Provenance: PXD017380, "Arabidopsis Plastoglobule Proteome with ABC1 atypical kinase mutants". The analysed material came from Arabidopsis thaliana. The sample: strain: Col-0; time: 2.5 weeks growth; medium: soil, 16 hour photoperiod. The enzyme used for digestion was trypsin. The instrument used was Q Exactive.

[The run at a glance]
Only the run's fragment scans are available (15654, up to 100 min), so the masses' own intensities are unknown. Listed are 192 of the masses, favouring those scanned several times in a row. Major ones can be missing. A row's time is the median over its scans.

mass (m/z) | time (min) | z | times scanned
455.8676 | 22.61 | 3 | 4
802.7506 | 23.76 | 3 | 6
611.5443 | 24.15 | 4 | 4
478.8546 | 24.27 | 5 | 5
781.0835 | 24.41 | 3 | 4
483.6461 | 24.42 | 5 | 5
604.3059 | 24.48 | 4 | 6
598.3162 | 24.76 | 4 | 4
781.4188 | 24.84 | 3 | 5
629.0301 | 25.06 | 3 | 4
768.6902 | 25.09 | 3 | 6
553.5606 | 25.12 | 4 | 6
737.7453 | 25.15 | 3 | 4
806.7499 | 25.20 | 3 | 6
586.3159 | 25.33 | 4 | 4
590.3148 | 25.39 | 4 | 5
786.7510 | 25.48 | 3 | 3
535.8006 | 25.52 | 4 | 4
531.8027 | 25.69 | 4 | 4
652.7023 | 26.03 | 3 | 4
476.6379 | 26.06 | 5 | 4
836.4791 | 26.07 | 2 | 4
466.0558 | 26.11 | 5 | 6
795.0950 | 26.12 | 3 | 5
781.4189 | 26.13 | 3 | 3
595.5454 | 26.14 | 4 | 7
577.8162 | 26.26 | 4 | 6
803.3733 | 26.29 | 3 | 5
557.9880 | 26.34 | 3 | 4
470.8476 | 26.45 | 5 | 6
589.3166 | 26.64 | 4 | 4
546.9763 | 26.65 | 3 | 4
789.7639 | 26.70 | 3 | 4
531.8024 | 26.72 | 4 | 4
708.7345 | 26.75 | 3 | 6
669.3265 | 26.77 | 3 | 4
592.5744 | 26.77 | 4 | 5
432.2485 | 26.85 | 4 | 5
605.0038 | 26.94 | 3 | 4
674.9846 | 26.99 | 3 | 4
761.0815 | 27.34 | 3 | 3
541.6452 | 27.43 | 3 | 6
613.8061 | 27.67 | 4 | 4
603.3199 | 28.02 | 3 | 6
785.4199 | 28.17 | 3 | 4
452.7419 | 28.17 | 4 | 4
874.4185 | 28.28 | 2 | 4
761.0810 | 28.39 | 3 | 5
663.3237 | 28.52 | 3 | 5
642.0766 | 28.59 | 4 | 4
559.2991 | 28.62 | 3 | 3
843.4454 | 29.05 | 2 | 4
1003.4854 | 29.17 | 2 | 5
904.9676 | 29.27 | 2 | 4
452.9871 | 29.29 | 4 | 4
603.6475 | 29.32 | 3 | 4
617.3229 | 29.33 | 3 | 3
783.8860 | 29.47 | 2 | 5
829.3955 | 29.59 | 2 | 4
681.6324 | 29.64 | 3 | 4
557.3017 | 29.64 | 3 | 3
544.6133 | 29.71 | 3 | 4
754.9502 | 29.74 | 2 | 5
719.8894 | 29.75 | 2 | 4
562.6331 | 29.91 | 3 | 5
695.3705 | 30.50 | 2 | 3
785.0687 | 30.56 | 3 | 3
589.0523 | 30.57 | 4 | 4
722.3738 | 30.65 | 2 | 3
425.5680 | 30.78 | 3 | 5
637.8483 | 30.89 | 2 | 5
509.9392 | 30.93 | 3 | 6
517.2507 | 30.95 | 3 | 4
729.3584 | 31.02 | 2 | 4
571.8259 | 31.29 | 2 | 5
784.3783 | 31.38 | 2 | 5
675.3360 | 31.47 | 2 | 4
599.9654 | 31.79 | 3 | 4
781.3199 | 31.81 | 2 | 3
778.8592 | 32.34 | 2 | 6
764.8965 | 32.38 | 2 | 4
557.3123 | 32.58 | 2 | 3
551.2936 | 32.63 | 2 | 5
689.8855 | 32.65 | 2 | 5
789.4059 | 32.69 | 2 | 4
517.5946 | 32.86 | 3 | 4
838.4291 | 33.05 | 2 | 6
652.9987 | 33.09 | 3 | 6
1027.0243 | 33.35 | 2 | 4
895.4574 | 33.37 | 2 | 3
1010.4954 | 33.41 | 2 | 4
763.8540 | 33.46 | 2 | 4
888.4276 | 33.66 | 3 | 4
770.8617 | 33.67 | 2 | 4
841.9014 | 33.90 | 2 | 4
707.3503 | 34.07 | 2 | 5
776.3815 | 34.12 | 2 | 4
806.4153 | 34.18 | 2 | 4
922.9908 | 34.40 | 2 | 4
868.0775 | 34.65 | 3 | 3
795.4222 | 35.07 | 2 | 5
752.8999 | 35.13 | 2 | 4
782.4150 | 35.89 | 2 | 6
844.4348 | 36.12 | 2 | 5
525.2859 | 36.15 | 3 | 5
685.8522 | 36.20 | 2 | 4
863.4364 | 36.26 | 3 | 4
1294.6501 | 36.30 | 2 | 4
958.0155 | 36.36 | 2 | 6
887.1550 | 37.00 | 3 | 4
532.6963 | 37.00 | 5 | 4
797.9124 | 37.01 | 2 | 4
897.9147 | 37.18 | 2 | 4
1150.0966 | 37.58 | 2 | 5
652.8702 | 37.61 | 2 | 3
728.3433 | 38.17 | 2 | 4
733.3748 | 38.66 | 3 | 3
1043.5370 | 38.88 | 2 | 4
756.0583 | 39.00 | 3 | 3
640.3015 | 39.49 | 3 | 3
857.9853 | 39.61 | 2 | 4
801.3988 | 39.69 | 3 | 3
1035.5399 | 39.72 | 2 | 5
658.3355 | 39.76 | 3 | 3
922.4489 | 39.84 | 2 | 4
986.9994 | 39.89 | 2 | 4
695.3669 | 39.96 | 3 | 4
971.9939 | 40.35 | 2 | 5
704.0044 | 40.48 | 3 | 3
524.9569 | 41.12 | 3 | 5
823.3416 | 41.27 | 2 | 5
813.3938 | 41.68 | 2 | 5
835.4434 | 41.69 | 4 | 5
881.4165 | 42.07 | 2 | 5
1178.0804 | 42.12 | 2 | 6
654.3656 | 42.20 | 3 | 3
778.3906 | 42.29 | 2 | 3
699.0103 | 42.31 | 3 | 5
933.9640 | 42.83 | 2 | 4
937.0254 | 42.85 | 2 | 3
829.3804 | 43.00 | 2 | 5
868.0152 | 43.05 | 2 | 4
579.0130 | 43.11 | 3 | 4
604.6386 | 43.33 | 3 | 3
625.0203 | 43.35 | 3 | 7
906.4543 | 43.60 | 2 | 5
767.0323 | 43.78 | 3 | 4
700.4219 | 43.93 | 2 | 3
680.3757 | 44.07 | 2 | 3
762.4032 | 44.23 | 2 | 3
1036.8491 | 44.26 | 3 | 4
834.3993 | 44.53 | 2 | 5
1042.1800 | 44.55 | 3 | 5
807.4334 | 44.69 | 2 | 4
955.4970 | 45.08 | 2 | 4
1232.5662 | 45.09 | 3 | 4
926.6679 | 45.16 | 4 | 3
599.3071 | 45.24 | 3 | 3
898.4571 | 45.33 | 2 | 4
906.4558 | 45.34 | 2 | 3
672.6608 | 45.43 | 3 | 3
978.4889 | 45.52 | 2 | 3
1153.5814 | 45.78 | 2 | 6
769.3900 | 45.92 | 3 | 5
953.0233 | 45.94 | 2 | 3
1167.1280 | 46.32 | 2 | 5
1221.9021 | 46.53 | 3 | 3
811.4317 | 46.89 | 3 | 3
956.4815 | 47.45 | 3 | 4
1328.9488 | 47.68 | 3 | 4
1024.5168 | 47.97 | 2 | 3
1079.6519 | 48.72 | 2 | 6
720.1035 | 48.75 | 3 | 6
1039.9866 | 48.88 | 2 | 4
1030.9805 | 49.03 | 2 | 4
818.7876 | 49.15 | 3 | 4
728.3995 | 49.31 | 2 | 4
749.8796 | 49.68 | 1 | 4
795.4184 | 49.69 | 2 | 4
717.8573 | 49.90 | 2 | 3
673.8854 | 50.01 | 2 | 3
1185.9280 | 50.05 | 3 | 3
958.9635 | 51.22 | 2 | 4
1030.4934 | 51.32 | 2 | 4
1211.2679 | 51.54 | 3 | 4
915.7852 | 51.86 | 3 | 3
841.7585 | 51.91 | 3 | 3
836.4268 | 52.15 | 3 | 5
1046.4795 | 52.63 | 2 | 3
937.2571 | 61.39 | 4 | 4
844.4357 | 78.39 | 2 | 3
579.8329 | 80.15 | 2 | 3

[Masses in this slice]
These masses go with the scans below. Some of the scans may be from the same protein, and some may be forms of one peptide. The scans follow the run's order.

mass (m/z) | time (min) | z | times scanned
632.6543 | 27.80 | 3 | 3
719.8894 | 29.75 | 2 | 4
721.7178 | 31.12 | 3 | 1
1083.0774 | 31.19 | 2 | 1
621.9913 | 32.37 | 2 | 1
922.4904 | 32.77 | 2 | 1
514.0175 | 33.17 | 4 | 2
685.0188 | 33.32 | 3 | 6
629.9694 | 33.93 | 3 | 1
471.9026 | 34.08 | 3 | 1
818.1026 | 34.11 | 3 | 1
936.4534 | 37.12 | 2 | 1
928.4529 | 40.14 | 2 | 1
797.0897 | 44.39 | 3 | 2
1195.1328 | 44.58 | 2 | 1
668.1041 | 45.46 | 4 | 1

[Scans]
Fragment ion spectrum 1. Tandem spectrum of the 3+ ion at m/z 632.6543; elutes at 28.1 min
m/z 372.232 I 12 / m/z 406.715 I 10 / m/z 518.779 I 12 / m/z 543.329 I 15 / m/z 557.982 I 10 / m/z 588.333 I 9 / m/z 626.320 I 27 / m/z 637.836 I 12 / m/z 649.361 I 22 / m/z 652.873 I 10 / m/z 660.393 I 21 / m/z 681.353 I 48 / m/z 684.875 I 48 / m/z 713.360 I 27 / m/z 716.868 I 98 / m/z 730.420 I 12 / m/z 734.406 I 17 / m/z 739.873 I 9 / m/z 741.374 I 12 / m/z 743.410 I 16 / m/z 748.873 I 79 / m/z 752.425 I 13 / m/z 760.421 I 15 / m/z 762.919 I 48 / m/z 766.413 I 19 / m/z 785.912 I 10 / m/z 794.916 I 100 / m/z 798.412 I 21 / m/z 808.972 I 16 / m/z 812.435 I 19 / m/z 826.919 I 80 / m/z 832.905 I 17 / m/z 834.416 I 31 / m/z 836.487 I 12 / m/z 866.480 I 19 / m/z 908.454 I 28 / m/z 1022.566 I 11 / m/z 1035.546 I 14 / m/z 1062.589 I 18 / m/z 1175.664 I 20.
Matches:
#1 SGVGVASM[+15.9949]GVMRPELVM[+31.9898]K (prob. 0.20)
#2 SGVGVASM[+15.9949]GVM[+31.9898]RPELVMK (prob. 0.15)
#3 another sequence or form (prob. 0.65)
Ions assigned (top candidate): 681.35 y12-CH4SO(2+), 713.36 y12(2+), 739.87 y13-H2O(2+), 748.87 y13(2+), 766.41 y14-CH4SO(2+), 798.41 y14(2+), 826.92 y15(2+), 1035.55 y8

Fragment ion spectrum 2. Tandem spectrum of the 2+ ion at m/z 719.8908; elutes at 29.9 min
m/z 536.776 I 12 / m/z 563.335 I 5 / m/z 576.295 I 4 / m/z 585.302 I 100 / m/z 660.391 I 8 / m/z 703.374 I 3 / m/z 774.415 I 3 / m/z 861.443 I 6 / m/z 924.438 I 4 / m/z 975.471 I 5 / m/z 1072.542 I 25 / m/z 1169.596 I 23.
Matches:
#1 IGVPPNSANLTEAR (prob. 0.90)
Ions assigned: 536.78 y10(2+), 576.30 y11-H2O(2+), 585.30 y11(2+), 703.37 y6, 774.42 y7, 861.44 y8, 1072.54 y10, 1169.60 y11

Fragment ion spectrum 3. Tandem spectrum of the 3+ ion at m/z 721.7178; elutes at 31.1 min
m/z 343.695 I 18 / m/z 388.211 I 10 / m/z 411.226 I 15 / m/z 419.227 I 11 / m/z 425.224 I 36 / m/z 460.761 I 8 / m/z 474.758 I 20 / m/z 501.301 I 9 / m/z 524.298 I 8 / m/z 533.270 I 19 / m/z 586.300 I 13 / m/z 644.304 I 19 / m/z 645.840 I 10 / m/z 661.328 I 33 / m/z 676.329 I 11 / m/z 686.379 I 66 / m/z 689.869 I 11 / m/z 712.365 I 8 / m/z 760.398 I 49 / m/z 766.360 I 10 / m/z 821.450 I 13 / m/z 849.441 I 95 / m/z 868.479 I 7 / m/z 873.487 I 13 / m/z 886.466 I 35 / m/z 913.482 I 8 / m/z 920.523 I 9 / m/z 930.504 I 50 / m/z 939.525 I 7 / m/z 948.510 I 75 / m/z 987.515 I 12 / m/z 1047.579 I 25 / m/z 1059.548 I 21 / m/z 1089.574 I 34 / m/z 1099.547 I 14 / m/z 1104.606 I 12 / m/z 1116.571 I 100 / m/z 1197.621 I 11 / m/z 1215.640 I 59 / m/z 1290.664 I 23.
Matches:
#1 HHIIGQYVVGEGLVQNTGNK (prob. 0.99)
Ions assigned: 343.70 b6(2+), 388.21 b3, 419.23 y4, 425.22 b7(2+), 474.76 b8(2+), 501.30 b4, 524.30 b9(2+), 533.27 y5, 644.30 y6-NH3, 645.84 b12(2+), 661.33 y6, 686.38 b6, 760.40 y7, 821.45 a7, 849.44 b7, 873.49 y8, 913.48 y9-NH3, 930.50 y9, 948.51 b8, 1047.58 b9, 1059.55 y10, 1099.55 y11-NH3, 1104.61 b10, 1116.57 y11, 1197.62 y12-H2O, 1215.64 y12, 1290.66 b12

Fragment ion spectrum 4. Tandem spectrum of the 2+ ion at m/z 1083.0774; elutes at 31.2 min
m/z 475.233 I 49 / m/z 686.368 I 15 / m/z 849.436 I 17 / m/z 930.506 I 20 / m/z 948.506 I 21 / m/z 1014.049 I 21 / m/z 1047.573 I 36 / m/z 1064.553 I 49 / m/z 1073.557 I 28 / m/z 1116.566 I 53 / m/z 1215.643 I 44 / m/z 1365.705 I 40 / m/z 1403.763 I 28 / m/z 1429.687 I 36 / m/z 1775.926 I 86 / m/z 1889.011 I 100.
Matches:
#1 HHIIGQYVVGEGLVQNTGNK selected as M+2 (prob. 0.90)
Ions assigned: 686.37 b6, 849.44 b7, 930.51 y9, 948.51 b8, 1047.57 b9, 1073.56 precursor-NH3(2+), 1116.57 y11, 1215.64 y12, 1775.93 y17, 1889.01 y18

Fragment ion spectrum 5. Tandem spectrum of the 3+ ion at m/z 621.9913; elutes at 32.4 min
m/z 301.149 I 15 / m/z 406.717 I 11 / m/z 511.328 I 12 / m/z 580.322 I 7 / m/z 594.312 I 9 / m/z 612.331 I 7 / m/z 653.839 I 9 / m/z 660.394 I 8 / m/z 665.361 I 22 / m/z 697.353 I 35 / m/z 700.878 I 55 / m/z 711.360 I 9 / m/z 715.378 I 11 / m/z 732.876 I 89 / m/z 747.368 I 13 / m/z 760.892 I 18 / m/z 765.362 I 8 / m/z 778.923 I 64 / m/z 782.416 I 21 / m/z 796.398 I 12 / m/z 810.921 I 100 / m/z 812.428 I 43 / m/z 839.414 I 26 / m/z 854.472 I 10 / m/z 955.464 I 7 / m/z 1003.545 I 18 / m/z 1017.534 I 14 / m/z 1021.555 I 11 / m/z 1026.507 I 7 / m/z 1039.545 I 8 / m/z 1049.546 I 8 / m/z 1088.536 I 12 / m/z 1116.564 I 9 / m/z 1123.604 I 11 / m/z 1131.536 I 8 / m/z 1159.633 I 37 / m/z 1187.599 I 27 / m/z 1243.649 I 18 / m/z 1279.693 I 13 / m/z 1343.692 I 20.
Matches:
#1 SGVGVASM[+15.9949]GVMRPELVMK (prob. 0.90)
Ions assigned: 301.15 b4, 580.32 y10(2+), 653.84 y11(2+), 697.35 y12(2+), 700.88 y13-CH4SO(2+), 732.88 y13(2+), 778.92 y15-CH4SO(2+), 782.42 y14(2+), 810.92 y15(2+), 1003.55 y8, 1131.54 b12-NH3, 1159.63 y10

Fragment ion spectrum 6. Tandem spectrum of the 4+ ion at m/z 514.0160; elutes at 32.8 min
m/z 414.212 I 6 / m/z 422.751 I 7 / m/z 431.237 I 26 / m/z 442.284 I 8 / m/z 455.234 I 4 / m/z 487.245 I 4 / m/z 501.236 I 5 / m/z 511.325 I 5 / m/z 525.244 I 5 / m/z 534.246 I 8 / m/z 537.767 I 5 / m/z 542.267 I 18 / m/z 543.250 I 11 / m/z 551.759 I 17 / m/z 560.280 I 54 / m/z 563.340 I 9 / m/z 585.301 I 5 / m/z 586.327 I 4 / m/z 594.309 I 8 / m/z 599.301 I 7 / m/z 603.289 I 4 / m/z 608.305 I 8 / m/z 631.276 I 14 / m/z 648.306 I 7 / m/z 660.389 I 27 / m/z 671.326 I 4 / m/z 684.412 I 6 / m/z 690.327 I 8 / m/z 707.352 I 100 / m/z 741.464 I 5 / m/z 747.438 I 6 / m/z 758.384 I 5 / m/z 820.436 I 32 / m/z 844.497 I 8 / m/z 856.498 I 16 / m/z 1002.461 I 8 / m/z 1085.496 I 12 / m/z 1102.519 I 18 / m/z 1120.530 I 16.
Matches:
#1 QLENYKNETILFEQQR (prob. 0.90)
Ions assigned: 414.21 y3-NH3, 431.24 y3, 501.24 b8-H2O(2+), 542.27 y4-H2O, 543.25 y4-NH3, 551.76 b9-H2O(2+), 560.28 y4, 608.31 b10-H2O(2+), 631.28 b5-NH3, 648.31 b5, 690.33 y5-NH3, 707.35 y5, 758.38 b6-H2O, 820.44 y6, 1002.46 b8-NH3, 1102.52 b9-H2O, 1120.53 b9

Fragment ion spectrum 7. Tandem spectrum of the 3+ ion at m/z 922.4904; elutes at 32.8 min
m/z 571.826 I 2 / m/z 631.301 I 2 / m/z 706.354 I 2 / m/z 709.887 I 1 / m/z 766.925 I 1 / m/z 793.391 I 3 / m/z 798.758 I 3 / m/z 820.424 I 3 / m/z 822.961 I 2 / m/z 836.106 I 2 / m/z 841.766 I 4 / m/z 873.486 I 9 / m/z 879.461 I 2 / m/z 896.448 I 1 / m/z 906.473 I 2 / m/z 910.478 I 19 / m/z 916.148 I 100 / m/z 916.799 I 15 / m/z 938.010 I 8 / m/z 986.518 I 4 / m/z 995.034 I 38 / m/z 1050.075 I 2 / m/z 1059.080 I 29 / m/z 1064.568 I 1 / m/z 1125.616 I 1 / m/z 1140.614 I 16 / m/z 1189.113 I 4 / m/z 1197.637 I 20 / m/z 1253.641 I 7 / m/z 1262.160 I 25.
Matches:
#1 QLENYKNETILFEQQRTINQVR selected as M+1 (prob. 0.90)
Ions assigned: 571.83 y9(2+), 709.89 y11(2+), 798.76 y19(3+), 822.96 y13(2+), 873.49 y14(2+), 916.15 precursor-H2O(3+), 938.01 y15(2+), 986.52 y16-NH3(2+), 995.03 y16(2+), 1050.08 y17-H2O(2+), 1059.08 y17(2+), 1125.62 y9-NH3, 1140.61 y18(2+), 1189.11 y19-NH3(2+), 1197.64 y19(2+), 1253.64 y20-NH3(2+), 1262.16 y20(2+)

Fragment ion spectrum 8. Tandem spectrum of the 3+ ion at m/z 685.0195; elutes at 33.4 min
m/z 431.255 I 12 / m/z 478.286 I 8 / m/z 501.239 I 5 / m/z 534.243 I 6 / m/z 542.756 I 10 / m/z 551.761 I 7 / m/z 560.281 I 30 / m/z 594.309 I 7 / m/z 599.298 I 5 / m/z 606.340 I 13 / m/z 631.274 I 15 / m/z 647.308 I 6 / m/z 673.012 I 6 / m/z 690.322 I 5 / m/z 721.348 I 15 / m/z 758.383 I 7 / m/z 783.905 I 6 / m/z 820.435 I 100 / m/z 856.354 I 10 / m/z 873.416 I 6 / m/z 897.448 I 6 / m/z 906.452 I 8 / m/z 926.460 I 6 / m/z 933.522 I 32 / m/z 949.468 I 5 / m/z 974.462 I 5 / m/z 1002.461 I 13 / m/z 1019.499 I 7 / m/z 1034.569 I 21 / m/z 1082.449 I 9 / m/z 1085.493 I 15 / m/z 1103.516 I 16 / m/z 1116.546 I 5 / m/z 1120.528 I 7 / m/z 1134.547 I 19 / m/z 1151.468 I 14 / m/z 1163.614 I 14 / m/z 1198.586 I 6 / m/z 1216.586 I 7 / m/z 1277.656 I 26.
The same neutral mass as scan 6, at another charge. The peaks in common include that scan's b9, y4 and y6.
Matches:
#1 QLENYKNETILFEQQR (prob. 0.90)
Ions assigned: 501.24 b8-H2O(2+), 551.76 b9-H2O(2+), 560.28 y4, 631.27 b5-NH3, 690.32 y5-NH3, 758.38 b6-H2O, 820.44 y6, 873.42 b7-NH3, 897.45 y14-H2O(2+), 906.45 y14(2+), 933.52 y7, 1002.46 b8-NH3, 1034.57 y8, 1103.52 b9-NH3, 1120.53 b9, 1163.61 y9, 1216.59 b10-NH3, 1277.66 y10

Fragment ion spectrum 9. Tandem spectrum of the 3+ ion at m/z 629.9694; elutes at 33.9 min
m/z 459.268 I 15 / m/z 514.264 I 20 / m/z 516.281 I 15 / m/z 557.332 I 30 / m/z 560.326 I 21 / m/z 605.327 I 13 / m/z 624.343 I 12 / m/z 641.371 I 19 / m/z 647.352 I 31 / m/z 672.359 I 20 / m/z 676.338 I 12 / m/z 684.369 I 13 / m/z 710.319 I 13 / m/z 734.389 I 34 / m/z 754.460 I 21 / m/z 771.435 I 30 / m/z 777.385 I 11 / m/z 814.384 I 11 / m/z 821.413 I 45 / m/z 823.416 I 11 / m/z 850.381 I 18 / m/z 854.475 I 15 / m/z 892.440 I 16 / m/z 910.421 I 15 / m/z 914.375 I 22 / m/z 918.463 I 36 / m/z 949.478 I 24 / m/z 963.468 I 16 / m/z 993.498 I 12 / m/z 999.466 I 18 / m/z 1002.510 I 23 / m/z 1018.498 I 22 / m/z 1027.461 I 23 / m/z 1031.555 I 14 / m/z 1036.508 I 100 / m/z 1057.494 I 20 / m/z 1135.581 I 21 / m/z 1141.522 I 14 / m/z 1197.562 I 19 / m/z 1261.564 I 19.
Matches:
#1 TINANIGM[+15.9949]FGTM[+15.9949]KEITD (prob. 0.90)
Ions assigned: 514.26 b5, 684.37 b7, 814.38 b8-NH3, 910.42 y8, 993.50 y9-CH4SO, 1057.49 y9

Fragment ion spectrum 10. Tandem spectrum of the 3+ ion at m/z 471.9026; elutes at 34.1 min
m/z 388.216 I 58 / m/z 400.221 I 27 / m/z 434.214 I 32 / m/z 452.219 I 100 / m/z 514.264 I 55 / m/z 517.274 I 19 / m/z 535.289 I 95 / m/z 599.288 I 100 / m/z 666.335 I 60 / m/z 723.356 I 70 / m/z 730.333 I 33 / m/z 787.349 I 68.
Matches:
#1 TINANIGMFGTM[+15.9949]K (prob. 0.99)
Ions assigned: 400.22 b4, 452.22 y4, 514.26 b5, 535.29 y5-CH4SO, 599.29 y5, 666.34 y6-CH4SO, 723.36 y7-CH4SO, 730.33 y6, 787.35 y7

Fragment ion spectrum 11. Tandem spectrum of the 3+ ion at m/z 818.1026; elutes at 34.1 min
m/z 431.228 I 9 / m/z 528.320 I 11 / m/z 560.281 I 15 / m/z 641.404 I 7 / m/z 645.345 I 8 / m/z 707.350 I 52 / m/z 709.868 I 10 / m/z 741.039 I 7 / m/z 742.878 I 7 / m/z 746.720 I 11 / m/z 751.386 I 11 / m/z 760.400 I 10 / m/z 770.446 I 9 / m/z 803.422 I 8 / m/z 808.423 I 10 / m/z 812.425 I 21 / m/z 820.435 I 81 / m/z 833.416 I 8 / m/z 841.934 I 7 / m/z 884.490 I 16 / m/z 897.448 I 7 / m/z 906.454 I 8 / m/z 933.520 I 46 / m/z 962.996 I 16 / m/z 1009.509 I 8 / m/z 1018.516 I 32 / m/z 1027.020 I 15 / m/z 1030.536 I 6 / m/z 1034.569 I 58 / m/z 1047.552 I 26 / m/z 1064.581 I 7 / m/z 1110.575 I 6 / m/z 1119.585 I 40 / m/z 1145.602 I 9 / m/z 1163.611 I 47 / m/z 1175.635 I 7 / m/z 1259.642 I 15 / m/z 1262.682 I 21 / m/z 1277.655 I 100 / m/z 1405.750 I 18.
Against scan 8, the neutral mass is about 399.25 Da heavier. Shared peaks include scan 8's y4, y6, y7, y8, y9, y10 and y14(2+).
Matches:
#1 TLK[+57.0215]QLENYKNETILFEQQR (prob. 0.90)
Ions assigned: 528.32 b4, 560.28 y4, 641.40 b5, 645.35 b10(2+), 707.35 y5, 709.87 b11(2+), 751.39 b12-H2O(2+), 760.40 b12(2+), 770.45 b6, 808.42 b13-NH3(2+), 812.43 precursor-NH3(3+), 820.44 y6, 833.42 y13-NH3(2+), 841.93 y13(2+), 884.49 b7, 897.45 y14-H2O(2+), 906.45 y14(2+), 933.52 y7, 963.00 y15(2+), 1018.52 y16-NH3(2+), 1027.02 y16(2+), 1034.57 y8, 1047.55 b8, 1110.58 y17-H2O(2+), 1119.59 y17(2+), 1145.60 y9-H2O, 1163.61 y9, 1259.64 y10-H2O, 1277.66 y10, 1405.75 y11

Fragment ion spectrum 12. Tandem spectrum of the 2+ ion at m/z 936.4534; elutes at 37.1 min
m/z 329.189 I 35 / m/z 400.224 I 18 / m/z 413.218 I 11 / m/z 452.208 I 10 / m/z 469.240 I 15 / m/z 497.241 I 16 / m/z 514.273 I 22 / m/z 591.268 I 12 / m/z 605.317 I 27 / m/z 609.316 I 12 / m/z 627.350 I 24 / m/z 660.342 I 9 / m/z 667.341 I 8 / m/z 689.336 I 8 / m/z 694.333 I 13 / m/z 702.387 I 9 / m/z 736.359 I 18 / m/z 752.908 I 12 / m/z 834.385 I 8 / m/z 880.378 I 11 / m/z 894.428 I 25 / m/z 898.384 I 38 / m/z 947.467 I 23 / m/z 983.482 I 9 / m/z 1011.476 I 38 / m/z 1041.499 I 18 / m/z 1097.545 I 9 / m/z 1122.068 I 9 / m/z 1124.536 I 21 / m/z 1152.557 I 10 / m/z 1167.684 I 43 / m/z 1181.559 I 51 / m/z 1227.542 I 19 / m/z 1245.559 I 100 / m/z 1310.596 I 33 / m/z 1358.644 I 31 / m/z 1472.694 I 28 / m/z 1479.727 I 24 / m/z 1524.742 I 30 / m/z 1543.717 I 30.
Matches:
#1 TINANIGM[+15.9949]FGTMKEITD (prob. 0.99)
Ions assigned: 400.22 b4, 413.22 int INAN, 497.24 b5-NH3, 605.32 y5, 627.35 b6, 667.34 b7-NH3, 689.34 b13-H2O(2+), 736.36 y6, 894.43 y8, 1041.50 y9, 1124.54 y10-CH4SO, 1181.56 y11-CH4SO, 1227.54 y11-H2O, 1245.56 y11, 1358.64 y12, 1472.69 y13, 1479.73 y14-CH4SO, 1524.74 b14, 1543.72 y14

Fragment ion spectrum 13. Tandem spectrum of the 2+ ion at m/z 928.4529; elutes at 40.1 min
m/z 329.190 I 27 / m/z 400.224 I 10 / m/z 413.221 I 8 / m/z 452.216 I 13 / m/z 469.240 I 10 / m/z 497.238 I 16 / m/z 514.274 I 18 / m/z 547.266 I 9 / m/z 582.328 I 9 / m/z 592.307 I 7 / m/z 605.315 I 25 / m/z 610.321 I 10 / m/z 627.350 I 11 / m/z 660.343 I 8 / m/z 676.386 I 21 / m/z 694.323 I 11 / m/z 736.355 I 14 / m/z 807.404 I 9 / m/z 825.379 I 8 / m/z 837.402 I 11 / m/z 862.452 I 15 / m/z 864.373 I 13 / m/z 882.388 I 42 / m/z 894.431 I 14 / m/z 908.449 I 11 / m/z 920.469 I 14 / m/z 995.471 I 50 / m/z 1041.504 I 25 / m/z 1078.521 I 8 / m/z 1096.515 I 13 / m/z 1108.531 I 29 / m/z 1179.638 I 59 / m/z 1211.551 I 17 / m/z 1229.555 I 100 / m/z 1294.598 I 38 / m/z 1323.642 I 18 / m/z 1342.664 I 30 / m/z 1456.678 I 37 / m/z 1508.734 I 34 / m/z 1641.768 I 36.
Relative to scan 12, the neutral mass is about 16.00 Da lighter. Shared peaks include scan 12's b4, b6, y5, y6, y8 and y9. Shifted by that mass: scan 12's b14 to 1508.73, y11 to 1229.56, y12 to 1342.66, y13 to 1456.68.
Matches:
#1 TINANIGMFGTMKEITD (prob. 0.99)
Ions assigned: 400.22 b4, 497.24 b5-NH3, 605.32 y5, 610.32 b6-NH3, 627.35 b6, 736.36 y6, 837.40 y7, 894.43 y8, 1041.50 y9, 1211.55 y11-H2O, 1229.56 y11, 1342.66 y12, 1456.68 y13, 1508.73 b14, 1641.77 y15

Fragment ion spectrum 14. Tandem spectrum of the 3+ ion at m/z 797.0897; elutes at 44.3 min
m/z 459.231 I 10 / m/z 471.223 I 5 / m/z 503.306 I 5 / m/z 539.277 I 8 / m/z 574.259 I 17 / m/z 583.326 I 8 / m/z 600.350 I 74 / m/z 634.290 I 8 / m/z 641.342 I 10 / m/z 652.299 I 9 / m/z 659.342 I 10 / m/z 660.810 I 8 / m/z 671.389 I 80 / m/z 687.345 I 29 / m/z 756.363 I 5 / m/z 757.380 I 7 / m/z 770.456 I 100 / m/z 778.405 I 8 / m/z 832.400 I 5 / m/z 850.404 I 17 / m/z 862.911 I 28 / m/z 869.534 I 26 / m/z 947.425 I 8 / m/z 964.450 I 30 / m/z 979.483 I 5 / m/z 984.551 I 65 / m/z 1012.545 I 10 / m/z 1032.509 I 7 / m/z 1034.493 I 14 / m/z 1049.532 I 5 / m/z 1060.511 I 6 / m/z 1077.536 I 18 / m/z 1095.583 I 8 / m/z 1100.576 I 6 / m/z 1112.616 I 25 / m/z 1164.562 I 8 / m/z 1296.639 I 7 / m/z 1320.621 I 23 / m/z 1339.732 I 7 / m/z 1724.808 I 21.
Matches:
#1 SIPTIM[+15.9949]DIYNLQDVVAPSQLR (prob. 0.90)
Ions assigned: 459.23 int PTIM[+15.9949], 471.22 int NLQD, 574.26 int PTIM[+15.9949]D, 583.33 y5-NH3, 600.35 y5, 641.34 b6-H2O, 659.34 b6, 671.39 y6, 687.35 int PTIM[+15.9949]DI, 756.36 b7-H2O, 770.46 y7, 869.53 y8, 984.55 y9, 1032.51 b9-H2O, 1095.58 y10-NH3, 1112.62 y10, 1164.56 b10, 1339.73 y12

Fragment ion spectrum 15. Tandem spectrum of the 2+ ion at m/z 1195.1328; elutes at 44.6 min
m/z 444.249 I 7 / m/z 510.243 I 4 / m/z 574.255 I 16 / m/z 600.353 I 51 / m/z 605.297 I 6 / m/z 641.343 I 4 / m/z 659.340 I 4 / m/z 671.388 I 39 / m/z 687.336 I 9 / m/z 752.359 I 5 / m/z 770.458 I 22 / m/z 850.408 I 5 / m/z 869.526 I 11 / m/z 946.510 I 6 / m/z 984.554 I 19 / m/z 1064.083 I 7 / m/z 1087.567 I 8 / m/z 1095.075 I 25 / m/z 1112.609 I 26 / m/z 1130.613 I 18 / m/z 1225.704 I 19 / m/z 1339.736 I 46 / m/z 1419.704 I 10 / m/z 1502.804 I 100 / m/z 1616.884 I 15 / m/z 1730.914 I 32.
The same neutral mass as scan 14, at another charge and at about the same time. Recurring here: that scan's b6, y5, y6, y7, y8, y9, y10 and y12.
Matches:
#1 SIPTIM[+15.9949]DIYNLQDVVAPSQLR (prob. 0.99)
Ions assigned: 574.26 int PTIM[+15.9949]D, 600.35 y5, 641.34 b6-H2O, 659.34 b6, 671.39 y6, 770.46 y7, 869.53 y8, 984.55 y9, 1095.08 y19(2+), 1112.61 y10, 1225.70 y11, 1339.74 y12, 1502.80 y13, 1730.91 y15

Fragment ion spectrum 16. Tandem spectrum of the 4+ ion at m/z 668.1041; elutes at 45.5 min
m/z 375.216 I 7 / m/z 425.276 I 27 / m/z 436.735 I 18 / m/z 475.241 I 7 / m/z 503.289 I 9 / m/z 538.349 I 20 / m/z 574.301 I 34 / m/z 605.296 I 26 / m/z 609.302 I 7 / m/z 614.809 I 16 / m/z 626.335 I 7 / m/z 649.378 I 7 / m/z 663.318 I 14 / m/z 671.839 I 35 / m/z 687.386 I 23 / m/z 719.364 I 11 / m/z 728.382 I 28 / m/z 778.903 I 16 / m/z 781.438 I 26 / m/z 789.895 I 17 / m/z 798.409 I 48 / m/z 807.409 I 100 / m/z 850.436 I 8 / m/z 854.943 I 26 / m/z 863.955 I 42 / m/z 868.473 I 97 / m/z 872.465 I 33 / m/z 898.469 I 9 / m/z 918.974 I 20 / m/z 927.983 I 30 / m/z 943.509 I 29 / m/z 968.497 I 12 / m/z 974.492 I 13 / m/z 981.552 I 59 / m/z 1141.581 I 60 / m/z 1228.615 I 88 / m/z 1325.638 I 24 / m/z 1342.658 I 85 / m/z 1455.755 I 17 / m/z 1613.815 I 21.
Matches:
#1 VFQQALQGAIGTLNSC[+57.0215]LSNELHLR (prob. 0.99)
Ions assigned: 538.35 y4, 574.30 b5, 614.81 y10(2+), 649.38 y5-H2O, 663.32 y11-NH3(2+), 671.84 y11(2+), 687.39 b6, 719.36 y12-H2O(2+), 728.38 y12(2+), 778.90 y13(2+), 781.44 y6, 798.41 b7-NH3, 807.41 y14(2+), 854.94 y15-H2O(2+), 863.96 y15(2+), 868.47 y7, 872.47 b8, 918.97 y17-H2O(2+), 927.98 y17(2+), 943.51 b9, 981.55 y8, 1141.58 y9, 1228.62 y10, 1325.64 y11-NH3, 1342.66 y11, 1455.76 y12, 1613.82 y14

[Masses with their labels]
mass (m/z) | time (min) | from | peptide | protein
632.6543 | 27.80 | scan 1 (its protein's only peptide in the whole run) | SGVGVASM[+15.9949]GVMRPELVM[+31.9898]K (only a guess) | VHA-c2 (or a close relative), if the peptide is right (rests on one peptide)
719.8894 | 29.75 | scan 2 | IGVPPNSANLTEAR | At3g12260
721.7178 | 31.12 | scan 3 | HHIIGQYVVGEGLVQNTGNK | At3g12260
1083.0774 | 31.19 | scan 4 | HHIIGQYVVGEGLVQNTGNK selected as M+2 | At3g12260
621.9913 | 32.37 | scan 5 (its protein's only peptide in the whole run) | SGVGVASM[+15.9949]GVMRPELVMK | VHA-c2 (or a close relative) (rests on one peptide)
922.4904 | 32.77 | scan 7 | QLENYKNETILFEQQRTINQVR selected as M+1 | atpF
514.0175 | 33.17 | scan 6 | QLENYKNETILFEQQR | atpF
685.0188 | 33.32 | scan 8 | QLENYKNETILFEQQR | atpF
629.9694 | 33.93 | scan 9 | TINANIGM[+15.9949]FGTM[+15.9949]KEITD | atpF
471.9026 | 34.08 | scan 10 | TINANIGMFGTM[+15.9949]K | atpF
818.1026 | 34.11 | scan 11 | TLK[+57.0215]QLENYKNETILFEQQR | atpF
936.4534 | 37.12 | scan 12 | TINANIGM[+15.9949]FGTMKEITD | atpF
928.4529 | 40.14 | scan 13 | TINANIGMFGTMKEITD | atpF
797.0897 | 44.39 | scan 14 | SIPTIM[+15.9949]DIYNLQDVVAPSQLR | At3g12260
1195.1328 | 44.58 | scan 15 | SIPTIM[+15.9949]DIYNLQDVVAPSQLR | At3g12260
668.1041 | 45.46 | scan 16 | VFQQALQGAIGTLNSC[+57.0215]LSNELHLR | atpF

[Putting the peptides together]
- Scans 2, 3, 4, 14 and 15: 3 peptides of NADH dehydrogenase [ubiquinone] 1 alpha subcomplex subunit 6 (At3g12260, Q9LHI0). These scans cover residues 10-23, 36-56 and 97-116 of its 133 residues.
- Scans 6, 7, 8, 9, 10, 11, 12, 13 and 16: 6 peptides of ATP synthase subunit b, chloroplastic (atpF, P56759). These scans cover residues 117-141 and 144-184 of its 184 residues.